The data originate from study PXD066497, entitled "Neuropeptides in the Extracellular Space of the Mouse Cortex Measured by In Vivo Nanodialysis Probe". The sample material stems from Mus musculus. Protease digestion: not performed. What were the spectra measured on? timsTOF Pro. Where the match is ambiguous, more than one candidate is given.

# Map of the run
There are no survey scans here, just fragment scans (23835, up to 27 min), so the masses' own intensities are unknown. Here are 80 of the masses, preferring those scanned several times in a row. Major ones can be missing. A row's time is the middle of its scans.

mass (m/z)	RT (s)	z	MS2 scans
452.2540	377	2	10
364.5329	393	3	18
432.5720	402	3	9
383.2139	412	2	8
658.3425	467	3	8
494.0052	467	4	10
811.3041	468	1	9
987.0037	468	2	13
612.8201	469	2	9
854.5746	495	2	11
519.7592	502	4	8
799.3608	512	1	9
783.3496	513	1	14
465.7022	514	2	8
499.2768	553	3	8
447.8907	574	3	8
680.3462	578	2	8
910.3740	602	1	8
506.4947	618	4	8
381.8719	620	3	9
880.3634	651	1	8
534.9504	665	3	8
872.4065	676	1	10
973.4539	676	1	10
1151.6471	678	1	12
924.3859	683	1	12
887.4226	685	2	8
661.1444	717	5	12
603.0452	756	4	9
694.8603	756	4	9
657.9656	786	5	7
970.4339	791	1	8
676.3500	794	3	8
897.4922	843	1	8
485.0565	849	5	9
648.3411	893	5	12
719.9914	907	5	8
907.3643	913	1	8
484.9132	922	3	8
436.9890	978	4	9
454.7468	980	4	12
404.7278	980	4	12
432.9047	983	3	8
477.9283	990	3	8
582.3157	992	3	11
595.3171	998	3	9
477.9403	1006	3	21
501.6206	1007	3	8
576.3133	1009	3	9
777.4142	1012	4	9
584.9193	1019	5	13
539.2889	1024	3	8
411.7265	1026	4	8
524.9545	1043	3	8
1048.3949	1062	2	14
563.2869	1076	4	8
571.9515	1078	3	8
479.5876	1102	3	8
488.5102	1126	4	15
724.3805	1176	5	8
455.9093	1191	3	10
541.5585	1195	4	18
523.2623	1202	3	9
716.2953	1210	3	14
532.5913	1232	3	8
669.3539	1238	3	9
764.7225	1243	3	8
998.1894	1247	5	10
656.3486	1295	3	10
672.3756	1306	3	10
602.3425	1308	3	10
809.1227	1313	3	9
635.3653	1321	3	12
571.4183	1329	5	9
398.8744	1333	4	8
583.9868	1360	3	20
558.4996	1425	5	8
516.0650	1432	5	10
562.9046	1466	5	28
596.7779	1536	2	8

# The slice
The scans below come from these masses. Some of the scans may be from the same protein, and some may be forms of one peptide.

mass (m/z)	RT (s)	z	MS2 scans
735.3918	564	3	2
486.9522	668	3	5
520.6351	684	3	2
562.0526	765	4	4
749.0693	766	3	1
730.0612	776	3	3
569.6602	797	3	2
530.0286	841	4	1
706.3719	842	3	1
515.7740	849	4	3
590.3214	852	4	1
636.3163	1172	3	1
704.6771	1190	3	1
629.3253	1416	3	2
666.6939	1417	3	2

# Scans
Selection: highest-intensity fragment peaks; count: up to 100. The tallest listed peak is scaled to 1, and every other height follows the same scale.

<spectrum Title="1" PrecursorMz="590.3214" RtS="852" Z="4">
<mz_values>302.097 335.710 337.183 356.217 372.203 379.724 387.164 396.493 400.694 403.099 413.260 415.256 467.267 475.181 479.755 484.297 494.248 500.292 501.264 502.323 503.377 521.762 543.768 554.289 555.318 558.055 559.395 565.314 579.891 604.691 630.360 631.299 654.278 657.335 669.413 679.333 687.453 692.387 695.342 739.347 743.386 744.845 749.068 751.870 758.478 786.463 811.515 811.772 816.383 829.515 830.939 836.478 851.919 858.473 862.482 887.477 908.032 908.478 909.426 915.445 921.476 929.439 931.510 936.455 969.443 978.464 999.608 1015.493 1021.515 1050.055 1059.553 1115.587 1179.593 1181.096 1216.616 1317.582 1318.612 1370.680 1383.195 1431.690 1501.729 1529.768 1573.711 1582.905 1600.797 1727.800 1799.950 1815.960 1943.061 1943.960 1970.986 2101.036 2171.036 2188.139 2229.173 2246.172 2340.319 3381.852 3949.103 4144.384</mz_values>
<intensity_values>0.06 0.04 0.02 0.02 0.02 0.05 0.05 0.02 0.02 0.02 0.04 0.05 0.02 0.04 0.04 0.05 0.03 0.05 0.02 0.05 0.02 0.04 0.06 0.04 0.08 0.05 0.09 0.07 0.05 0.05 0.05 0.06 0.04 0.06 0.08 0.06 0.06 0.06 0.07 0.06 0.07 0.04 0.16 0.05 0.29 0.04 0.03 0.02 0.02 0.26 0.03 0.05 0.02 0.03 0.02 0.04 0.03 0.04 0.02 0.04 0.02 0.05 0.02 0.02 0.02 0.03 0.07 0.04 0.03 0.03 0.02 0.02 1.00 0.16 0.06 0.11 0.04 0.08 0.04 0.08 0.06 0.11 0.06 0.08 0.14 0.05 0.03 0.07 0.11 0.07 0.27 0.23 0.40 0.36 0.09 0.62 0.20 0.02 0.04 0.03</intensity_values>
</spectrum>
Top hit: LGDEETVRKAMEAVAAQGKVKK [90%]
Fragment assignments: 335.710 y6-NH3^2, 559.395 y5, 630.360 y12^2, 687.453 y6, 749.068 y21^3, 758.478 y7, 829.515 y8, 908.032 y17^2, 1529.768 b14, 1600.797 b15, 2188.139 y20

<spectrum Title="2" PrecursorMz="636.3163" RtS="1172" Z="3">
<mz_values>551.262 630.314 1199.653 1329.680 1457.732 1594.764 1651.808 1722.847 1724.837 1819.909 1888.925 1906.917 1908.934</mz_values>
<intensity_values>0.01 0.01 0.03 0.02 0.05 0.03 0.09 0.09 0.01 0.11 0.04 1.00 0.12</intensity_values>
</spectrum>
Top hit: SPAGHEEAKRGGQALRDAG [90%]
Fragment assignments: 630.314 precursor-H2O^3, 1199.653 y12, 1457.732 y14, 1651.808 y16, 1722.847 y17, 1819.909 y18

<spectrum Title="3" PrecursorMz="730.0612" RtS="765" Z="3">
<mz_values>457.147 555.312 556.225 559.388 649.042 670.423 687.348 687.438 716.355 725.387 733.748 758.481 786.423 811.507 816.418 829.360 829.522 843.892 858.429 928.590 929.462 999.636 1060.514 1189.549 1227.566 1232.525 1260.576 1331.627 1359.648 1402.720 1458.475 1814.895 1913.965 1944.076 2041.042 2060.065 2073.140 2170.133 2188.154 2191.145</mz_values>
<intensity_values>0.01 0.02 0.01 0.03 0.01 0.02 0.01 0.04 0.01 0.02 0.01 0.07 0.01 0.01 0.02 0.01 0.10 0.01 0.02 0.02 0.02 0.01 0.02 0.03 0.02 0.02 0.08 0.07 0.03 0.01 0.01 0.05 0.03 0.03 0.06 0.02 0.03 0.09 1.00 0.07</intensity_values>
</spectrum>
Relative to scan 1, this peptide measures about 170.09 Da lighter. Recurring here: that scan's y5, y6, y7 and y8. Shifted by that mass: that scan's b14 to 1359.648 (b12 here).
Top hit: DEETVRKAMEAVAAQGKVKK [99%]
Fragment assignments: 457.147 b4-H2O, 556.225 b5-H2O, 559.388 y5, 670.423 y6-NH3, 687.438 y6, 758.481 y7, 829.522 y8, 843.892 b16^2, 858.429 b7, 928.590 y9, 929.462 b8, 999.636 y10, 1060.514 b9, 1189.549 b10, 1260.576 b11, 1359.648 b12, 1814.895 b17, 1913.965 b18, 1944.076 y18, 2073.140 y19, 2188.154 precursor

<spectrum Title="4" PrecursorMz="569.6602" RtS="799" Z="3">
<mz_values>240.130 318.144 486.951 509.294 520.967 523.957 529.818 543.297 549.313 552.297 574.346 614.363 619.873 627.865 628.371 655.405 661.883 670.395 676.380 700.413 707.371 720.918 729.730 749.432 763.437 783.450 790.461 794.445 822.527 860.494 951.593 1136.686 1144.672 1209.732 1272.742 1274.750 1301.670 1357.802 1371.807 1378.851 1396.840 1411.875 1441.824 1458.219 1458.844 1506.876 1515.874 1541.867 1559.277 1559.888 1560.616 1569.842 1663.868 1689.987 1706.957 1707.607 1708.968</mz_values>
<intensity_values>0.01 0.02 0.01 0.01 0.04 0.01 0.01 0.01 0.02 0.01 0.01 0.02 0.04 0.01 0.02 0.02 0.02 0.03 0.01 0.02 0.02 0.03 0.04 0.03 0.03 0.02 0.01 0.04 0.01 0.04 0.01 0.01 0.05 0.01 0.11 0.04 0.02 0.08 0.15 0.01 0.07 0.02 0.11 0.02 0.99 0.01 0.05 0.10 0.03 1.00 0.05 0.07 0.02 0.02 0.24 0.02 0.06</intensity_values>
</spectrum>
Top hit: FTSVQKRAIRTLWT [99%]
Fragment assignments: 318.144 b3-H2O, 486.951 y12^3, 627.865 y10-H2O^2, 628.371 y10-NH3^2, 676.380 y5, 720.918 y12-H2O^2, 794.445 b13^2, 860.494 y7, 1144.672 y9, 1272.742 y10, 1371.807 y11, 1441.824 y12-NH3, 1458.844 y12, 1541.867 y13-H2O, 1559.888 y13, 1706.957 precursor

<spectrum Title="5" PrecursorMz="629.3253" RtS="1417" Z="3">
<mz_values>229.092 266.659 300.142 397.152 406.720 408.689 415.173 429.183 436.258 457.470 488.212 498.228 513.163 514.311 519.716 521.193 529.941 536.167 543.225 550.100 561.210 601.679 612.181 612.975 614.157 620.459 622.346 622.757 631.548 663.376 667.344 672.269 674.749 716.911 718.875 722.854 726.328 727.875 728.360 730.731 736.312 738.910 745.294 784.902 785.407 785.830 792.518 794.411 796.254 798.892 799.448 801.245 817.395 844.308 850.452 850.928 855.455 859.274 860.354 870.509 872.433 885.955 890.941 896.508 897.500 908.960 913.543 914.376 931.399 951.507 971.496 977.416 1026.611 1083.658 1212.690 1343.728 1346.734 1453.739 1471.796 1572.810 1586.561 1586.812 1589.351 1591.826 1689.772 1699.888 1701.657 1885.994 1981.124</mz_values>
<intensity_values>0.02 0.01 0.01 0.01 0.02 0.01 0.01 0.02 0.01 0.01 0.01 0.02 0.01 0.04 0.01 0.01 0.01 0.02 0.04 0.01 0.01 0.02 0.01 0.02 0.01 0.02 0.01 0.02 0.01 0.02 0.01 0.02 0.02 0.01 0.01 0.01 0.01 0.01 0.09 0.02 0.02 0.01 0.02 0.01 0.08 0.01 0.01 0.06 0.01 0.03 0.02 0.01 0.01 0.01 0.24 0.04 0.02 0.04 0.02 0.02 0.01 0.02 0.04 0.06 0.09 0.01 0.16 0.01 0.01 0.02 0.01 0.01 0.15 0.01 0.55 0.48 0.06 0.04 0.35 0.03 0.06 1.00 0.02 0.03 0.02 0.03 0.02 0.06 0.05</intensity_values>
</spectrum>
Top hit: DAIDQMWLPVVRTWR [99%]
Fragment assignments: 488.212 int(IDQM), 561.210 int(DQMW), 784.902 y12-H2O^2, 799.448 y6-NH3, 850.452 y13^2, 860.354 b7, 896.508 y7-NH3, 1026.611 y8, 1212.690 y9, 1343.728 y10, 1471.796 y11, 1586.812 y12, 1699.888 y13

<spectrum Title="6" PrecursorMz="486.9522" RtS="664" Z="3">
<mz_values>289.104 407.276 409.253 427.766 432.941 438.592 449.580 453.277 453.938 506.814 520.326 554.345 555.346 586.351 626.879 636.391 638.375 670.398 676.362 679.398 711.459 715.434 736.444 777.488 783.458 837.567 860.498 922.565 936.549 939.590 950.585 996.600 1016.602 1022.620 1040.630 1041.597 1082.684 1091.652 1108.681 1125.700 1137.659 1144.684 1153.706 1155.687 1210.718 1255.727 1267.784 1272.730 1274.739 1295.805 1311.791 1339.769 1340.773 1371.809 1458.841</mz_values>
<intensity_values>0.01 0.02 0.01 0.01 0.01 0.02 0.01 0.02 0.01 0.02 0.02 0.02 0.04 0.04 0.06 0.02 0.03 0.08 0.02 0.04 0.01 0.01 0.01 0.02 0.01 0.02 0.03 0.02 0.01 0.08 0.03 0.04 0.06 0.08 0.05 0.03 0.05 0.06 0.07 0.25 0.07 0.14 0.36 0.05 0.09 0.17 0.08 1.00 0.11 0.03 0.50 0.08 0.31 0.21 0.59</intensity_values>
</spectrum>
Against scan 4, this peptide measures about 248.12 Da lighter. Shared peaks include scan 4's y7, y9, y10 and y11.
Top hit: SVQKRAIRTLWT [99%]
Fragment assignments: 670.398 b6, 676.362 y5, 860.498 y7, 922.565 b8-NH3, 939.590 b8, 1016.602 y8, 1022.620 b9-H2O, 1040.630 b9, 1144.684 y9, 1153.706 b10, 1255.727 y10-NH3, 1272.730 y10, 1311.791 a11, 1339.769 b11, 1371.809 y11, 1458.841 precursor

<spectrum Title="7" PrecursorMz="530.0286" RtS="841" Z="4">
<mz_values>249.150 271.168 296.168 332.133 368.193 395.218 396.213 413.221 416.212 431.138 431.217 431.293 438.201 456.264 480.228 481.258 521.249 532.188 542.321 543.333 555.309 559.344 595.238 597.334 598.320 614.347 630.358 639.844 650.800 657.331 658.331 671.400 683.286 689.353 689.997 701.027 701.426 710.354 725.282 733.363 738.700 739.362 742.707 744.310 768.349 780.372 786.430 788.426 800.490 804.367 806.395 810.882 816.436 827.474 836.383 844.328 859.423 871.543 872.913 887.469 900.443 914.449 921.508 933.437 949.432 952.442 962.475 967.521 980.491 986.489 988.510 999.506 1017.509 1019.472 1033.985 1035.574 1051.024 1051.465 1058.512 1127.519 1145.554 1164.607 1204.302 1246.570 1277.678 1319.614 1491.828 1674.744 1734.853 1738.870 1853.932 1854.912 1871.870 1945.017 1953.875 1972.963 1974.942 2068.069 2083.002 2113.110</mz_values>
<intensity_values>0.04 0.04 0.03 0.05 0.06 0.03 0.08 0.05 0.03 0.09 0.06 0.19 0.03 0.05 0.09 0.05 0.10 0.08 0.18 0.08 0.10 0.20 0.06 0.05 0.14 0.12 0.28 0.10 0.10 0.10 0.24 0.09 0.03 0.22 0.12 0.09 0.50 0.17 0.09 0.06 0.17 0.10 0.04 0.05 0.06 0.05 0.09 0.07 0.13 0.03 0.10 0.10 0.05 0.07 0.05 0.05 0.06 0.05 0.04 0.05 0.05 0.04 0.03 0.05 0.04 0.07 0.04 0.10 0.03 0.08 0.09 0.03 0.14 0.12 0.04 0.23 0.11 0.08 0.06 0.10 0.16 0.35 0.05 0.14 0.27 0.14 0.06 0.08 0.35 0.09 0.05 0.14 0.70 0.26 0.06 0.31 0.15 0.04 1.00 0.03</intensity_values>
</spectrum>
Top hit: GDEETVRKAMEAVAAQGKVK [90%]
Fragment assignments: 431.138 b4, 431.293 y4, 532.188 b5, 542.321 y5-NH3, 559.344 y5, 650.800 b12-NH3^2, 701.426 y7, 800.490 y8, 871.543 y9, 986.489 b9, 1246.570 b11, 1853.932 b18-H2O, 1854.912 b18-NH3, 1945.017 y18

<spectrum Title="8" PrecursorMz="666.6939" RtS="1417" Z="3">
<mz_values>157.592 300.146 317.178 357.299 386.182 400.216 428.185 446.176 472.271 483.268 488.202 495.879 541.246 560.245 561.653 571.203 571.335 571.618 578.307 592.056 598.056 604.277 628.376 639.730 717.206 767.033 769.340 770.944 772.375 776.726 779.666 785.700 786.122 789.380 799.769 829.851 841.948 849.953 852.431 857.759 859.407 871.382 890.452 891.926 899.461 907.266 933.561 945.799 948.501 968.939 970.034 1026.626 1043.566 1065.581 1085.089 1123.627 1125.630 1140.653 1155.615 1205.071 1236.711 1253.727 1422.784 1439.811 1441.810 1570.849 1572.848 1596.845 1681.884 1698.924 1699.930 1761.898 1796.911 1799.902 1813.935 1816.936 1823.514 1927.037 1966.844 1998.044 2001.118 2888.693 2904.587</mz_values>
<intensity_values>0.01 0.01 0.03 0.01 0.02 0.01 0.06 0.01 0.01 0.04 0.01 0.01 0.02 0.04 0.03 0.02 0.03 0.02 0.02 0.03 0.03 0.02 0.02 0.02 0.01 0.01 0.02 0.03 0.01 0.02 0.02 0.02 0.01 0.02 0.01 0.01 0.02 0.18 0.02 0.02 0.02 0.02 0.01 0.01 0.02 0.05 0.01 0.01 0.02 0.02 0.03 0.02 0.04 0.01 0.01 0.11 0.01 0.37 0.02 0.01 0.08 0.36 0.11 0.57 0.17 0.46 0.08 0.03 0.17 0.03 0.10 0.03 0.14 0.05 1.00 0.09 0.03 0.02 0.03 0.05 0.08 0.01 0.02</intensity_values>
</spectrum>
Top hit: AIDQMWLPVVRTWRLN [99%]
Fragment assignments: 541.246 b5-H2O, 849.953 y13^2, 1123.627 y9-NH3, 1140.653 y9, 1236.711 y10-NH3, 1253.727 y10, 1422.784 y11-NH3, 1439.811 y11, 1570.849 y12, 1596.845 b13, 1681.884 y13-NH3, 1698.924 y13, 1796.911 y14-NH3, 1813.935 y14, 1927.037 y15, 1998.044 precursor

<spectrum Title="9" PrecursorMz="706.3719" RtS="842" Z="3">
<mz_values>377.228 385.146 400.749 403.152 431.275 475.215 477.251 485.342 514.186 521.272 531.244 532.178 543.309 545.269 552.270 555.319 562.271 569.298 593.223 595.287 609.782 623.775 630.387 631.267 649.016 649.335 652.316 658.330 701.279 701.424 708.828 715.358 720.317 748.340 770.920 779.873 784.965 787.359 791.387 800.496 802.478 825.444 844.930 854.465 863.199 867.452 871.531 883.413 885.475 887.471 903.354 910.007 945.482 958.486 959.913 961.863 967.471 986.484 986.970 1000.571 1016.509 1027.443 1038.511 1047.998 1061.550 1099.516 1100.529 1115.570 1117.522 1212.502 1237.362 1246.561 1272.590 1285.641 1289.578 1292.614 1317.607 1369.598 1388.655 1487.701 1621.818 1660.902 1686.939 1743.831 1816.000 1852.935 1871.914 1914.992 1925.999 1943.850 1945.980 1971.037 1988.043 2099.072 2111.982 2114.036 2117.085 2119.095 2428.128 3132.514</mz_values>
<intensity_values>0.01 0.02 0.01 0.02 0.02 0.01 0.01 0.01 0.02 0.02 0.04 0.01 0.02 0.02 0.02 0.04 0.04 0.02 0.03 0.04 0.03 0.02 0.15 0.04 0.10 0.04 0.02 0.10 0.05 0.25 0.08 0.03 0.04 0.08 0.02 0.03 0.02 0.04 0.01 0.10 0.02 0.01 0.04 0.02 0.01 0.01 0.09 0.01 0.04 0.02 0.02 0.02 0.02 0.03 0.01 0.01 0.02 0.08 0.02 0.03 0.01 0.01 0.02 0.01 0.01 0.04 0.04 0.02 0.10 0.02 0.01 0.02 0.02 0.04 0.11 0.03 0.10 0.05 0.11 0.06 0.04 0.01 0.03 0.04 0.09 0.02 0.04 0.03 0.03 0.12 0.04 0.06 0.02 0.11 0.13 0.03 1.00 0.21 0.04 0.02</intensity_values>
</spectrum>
The same neutral mass as scan 7, at another charge and at about the same time. Shared peaks include that scan's b5, b9, b11, y7, y8 and y9.
Top hit: GDEETVRKAMEAVAAQGKVK [99%]
Fragment assignments: 400.749 y8^2, 532.178 b5, 630.387 y6, 649.016 y18^3, 701.424 y7, 708.828 b13^2, 779.873 b15^2, 787.359 b7, 800.496 y8, 871.531 y9, 958.486 a9, 986.484 b9, 1000.571 y10, 1099.516 b10-H2O, 1100.529 b10-H2O M+1, 1117.522 b10, 1246.561 b11, 1317.607 b12, 1487.701 b14, 1686.939 y16, 1743.831 b17, 1816.000 y17, 1871.914 b18, 2117.085 precursor

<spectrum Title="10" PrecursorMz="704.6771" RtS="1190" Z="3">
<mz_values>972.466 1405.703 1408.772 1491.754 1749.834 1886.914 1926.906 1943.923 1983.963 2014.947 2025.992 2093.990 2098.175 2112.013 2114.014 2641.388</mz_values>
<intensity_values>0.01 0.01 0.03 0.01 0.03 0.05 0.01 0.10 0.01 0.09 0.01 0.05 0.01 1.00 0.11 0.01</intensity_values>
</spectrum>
Top hit: PAGHEEAKRGGQALRDAGYE [90%]
Fragment assignments: 972.466 y18^2, 1491.754 y14, 1749.834 y16, 1886.914 y17, 1926.906 y18-NH3, 1943.923 y18, 2014.947 y19, 2112.013 precursor

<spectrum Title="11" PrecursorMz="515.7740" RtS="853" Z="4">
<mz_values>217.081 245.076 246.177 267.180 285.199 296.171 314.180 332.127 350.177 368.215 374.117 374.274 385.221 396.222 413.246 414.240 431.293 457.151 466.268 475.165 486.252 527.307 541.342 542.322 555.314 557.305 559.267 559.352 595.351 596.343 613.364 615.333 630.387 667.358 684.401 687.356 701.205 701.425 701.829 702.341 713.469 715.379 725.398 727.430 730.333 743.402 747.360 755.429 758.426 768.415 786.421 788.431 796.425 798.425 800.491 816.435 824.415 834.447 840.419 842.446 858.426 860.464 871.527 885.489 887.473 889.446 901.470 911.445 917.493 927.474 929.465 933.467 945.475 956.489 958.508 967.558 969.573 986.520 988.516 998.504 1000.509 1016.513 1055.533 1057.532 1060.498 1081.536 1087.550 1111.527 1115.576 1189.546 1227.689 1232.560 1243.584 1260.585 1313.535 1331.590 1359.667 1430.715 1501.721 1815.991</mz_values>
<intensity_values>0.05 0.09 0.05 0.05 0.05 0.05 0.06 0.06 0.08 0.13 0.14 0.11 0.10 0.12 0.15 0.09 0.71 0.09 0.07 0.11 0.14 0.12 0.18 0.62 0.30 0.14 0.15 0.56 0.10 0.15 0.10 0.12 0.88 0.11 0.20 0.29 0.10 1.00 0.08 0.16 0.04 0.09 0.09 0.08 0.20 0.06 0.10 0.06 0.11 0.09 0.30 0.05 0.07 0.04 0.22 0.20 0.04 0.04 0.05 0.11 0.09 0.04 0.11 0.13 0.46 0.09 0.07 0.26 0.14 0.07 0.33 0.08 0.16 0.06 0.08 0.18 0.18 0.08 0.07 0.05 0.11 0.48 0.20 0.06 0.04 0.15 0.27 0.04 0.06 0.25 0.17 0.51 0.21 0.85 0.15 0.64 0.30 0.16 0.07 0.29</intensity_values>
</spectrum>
Against scan 7, the neutral mass is about 57.02 Da lighter. The peaks in common include scan 7's y4, y5, y7, y8 and y9. Moved by the same mass: scan 7's b4 to 374.117 (b3 here), b5 to 475.165 (b4 here), b9 to 929.465 (b8 here), b11 to 1189.546 (b10 here).
Top hit: DEETVRKAMEAVAAQGKVK [99%]
Fragment assignments: 217.081 a2, 245.076 b2, 246.177 y2, 285.199 int(RK), 314.180 int(QGK), 332.127 int(AME), 374.117 b3, 374.274 y3, 413.246 int(QGKV), 431.293 y4, 457.151 b4-H2O, 475.165 b4, 542.322 y5-NH3, 557.305 y11-H2O^2, 559.352 y5, 613.364 y6-NH3, 630.387 y6, 684.401 y7-NH3, 687.356 precursor^3, 701.425 y7, 702.341 a6, 730.333 b6, 800.491 y8, 840.419 b7-H2O, 858.426 b7, 871.527 y9, 901.470 a8, 911.445 b8-H2O, 929.465 b8, 1060.498 b9, 1189.546 b10, 1260.585 b11, 1359.667 b12, 1501.721 b14, 1815.991 y17

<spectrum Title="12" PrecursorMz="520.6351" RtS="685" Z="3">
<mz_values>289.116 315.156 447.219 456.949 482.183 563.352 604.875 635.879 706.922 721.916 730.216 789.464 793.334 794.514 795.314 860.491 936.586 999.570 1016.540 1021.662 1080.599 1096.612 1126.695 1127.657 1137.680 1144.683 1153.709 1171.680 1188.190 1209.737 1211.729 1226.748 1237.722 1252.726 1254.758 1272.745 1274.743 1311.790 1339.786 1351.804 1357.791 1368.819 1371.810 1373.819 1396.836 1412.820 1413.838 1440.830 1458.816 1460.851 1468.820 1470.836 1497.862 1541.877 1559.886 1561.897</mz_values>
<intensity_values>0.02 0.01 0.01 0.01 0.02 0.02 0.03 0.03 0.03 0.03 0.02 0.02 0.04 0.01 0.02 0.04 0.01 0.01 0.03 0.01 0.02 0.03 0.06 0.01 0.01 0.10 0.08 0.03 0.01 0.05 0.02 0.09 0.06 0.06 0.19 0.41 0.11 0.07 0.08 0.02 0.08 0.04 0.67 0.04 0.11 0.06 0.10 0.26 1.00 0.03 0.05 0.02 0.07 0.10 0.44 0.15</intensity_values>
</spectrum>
Compared with scan 6, this peptide measures about 101.05 Da heavier. Shared peaks include that scan's y7, y9, y10 and y11. Shifted by that mass: scan 6's b10 to 1254.758 (b11 here), b11 to 1440.830 (b12 here).
Top hit: TSVQKRAIRTLWT [95%]
Fragment assignments: 789.464 y6, 860.491 y7, 999.570 y8-NH3, 1127.657 y9-NH3, 1144.683 y9, 1237.722 b11-NH3, 1254.758 b11, 1272.745 y10, 1371.810 y11, 1440.830 b12, 1559.886 precursor

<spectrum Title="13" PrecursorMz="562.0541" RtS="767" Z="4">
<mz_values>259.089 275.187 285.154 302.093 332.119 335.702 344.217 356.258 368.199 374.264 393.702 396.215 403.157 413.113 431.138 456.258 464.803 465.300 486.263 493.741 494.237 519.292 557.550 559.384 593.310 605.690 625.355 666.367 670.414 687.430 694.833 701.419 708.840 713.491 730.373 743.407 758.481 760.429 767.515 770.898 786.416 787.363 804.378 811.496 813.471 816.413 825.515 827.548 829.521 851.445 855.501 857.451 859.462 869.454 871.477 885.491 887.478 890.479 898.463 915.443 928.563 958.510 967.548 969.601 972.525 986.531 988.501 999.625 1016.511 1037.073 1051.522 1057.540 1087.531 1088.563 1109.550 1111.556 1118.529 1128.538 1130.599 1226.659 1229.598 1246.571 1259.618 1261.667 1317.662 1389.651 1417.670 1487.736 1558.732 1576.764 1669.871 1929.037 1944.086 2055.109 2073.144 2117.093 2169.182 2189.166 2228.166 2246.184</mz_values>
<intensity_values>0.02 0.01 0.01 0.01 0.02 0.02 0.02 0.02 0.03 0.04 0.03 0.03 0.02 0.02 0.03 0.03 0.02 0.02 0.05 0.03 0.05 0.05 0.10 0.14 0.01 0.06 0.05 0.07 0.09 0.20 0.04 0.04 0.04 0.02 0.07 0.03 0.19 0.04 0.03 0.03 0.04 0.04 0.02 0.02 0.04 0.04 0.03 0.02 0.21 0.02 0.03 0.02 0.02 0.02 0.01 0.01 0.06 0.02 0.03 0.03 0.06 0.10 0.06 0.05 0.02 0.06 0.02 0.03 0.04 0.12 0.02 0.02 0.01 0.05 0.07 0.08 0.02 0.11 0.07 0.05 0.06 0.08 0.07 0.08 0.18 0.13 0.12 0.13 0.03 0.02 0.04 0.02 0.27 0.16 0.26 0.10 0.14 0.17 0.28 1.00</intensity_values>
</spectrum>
Against scan 3, this peptide measures about 57.03 Da heavier. The peaks in common include that scan's y5, y7, y8, y10, y18 and y19. Moved by the same mass: that scan's b7 to 915.443 (b8 here), b10 to 1246.571 (b11 here).
Top hit: GDEETVRKAMEAVAAQGKVKK [99%]
Fragment assignments: 302.093 b3, 431.138 b4, 464.803 y9^2, 486.263 int(ETVR), 493.741 b9^2, 557.550 precursor-H2O^4, 559.384 y5, 605.690 y17^3, 670.414 y6-NH3, 708.840 b13^2, 758.481 y7, 787.363 b7, 829.521 y8, 915.443 b8, 999.625 y10, 1037.073 y19^2, 1246.571 b11, 1487.736 b14, 1558.732 b15, 1944.086 y18, 2055.109 y19-H2O, 2073.144 y19

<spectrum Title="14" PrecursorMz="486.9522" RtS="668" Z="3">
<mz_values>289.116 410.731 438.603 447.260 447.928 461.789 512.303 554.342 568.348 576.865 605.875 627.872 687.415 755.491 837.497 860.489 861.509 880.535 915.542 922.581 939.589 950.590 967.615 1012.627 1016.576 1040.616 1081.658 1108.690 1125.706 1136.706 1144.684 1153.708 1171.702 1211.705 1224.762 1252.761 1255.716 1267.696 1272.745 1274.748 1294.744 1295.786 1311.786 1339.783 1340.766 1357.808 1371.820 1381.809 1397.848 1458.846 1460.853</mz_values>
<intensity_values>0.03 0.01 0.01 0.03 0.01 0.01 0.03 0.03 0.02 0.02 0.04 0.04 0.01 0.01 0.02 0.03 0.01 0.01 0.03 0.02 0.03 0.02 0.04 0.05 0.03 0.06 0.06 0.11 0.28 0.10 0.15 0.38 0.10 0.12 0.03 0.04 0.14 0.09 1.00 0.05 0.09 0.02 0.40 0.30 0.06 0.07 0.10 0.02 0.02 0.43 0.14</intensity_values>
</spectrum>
The same precursor as scan 6 and at about the same time. Shared peaks include that scan's b8, b9, b10, b11, y7, y9, y10 and y11.
Top hit: SVQKRAIRTLWT [99%]
Fragment assignments: 512.303 b9-NH3^2, 568.348 b10-H2O^2, 627.872 y10-H2O^2, 860.489 y7, 939.589 b8, 1012.627 a9, 1016.576 y8, 1040.616 b9, 1125.706 a10, 1144.684 y9, 1153.708 b10, 1255.716 y10-NH3, 1272.745 y10, 1311.786 a11, 1339.783 b11, 1371.820 y11, 1458.846 precursor

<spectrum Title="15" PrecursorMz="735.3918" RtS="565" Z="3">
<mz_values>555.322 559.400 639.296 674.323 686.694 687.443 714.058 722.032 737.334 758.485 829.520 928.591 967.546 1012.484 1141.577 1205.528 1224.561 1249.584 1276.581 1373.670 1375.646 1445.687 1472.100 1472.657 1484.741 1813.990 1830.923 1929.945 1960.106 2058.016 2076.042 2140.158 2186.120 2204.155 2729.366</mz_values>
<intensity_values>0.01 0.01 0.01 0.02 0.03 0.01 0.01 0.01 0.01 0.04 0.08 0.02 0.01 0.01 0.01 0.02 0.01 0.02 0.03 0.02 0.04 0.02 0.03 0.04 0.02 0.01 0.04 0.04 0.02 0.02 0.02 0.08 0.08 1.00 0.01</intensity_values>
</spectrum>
Relative to scan 3, this peptide measures about 15.99 Da heavier. Shared peaks include scan 3's y5, y6, y7, y8 and y9. Moved by the same mass: scan 3's b10 to 1205.528, b11 to 1276.581, b12 to 1375.646, b17 to 1830.923, b18 to 1929.945.
Top hit: DEETVRKAM[+15.9949]EAVAAQGKVKK [90%]
Fragment assignments: 559.400 y5, 687.443 y6, 714.058 precursor-CH4SO^3, 758.485 y7, 829.520 y8, 928.591 y9, 1205.528 b10, 1276.581 b11, 1375.646 b12, 1830.923 b17, 1929.945 b18, 1960.106 y18, 2204.155 precursor

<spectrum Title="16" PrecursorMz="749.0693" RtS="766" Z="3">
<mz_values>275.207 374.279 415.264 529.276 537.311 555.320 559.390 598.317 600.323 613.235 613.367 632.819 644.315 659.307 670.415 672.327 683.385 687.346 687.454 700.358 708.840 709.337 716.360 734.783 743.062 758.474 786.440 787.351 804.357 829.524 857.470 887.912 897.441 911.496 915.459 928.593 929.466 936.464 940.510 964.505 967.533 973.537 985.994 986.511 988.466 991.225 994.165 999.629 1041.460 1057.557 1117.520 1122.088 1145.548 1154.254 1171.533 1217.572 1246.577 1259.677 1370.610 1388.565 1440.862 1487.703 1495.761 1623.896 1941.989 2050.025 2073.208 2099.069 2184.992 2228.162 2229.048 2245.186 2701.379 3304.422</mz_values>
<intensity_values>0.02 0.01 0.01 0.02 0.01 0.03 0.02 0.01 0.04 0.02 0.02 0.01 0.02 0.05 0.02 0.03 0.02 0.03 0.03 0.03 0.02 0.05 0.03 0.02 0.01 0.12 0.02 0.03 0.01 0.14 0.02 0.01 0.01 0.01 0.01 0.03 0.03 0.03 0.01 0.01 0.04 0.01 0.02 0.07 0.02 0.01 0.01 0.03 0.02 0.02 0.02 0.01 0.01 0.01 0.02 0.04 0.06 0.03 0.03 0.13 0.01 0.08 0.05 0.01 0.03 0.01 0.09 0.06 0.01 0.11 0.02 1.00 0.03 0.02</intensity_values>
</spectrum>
Same neutral mass as scan 13, at another charge and at about the same time. Recurring here: that scan's b7, b8, b11, b13^2, y5, y7, y8 and y10.
Top hit: GDEETVRKAMEAVAAQGKVKK [99%]
Fragment assignments: 275.207 y2, 374.279 y3, 415.264 y8^2, 559.390 y5, 613.235 b6-H2O, 659.307 b12^2, 670.415 y6-NH3, 687.454 y6, 708.840 b13^2, 743.062 precursor-H2O^3, 758.474 y7, 787.351 b7, 829.524 y8, 897.441 b8-H2O, 915.459 b8, 928.593 y9, 936.464 b18^2, 985.994 b19^2, 999.629 y10, 1117.520 b10, 1246.577 b11, 1440.862 y14-H2O, 1487.703 b14, 2099.069 b20, 2245.186 precursor

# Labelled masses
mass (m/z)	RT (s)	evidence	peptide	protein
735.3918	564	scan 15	DEETVRKAM[+15.9949]EAVAAQGKVKK	Pgam1
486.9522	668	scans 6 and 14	SVQKRAIRTLWT	Pgam1
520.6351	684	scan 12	TSVQKRAIRTLWT	Pgam1
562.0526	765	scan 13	GDEETVRKAMEAVAAQGKVKK	Pgam1
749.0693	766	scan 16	GDEETVRKAMEAVAAQGKVKK	Pgam1
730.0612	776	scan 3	DEETVRKAMEAVAAQGKVKK	Pgam1
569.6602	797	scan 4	FTSVQKRAIRTLWT	Pgam1
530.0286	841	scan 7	GDEETVRKAMEAVAAQGKVK	Pgam1
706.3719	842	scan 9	GDEETVRKAMEAVAAQGKVK	Pgam1
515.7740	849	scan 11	DEETVRKAMEAVAAQGKVK	Pgam1
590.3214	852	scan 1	LGDEETVRKAMEAVAAQGKVKK	Pgam1
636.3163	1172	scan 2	SPAGHEEAKRGGQALRDAG	Pgam1
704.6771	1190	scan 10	PAGHEEAKRGGQALRDAGYE	Pgam1
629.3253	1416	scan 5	DAIDQMWLPVVRTWR	Pgam1
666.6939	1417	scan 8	AIDQMWLPVVRTWRLN	Pgam1

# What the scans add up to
- Scans 1, 2, 3, 4, 5, 6, 7, 8, 9, 10, 11, 12, 13, 14, 15 and 16: 12 peptides of Phosphoglycerate mutase 1 (Pgam1, Q9DBJ1). These scans cover residues 31-51, 56-69, 72-88 and 233-254 of its 254 residues.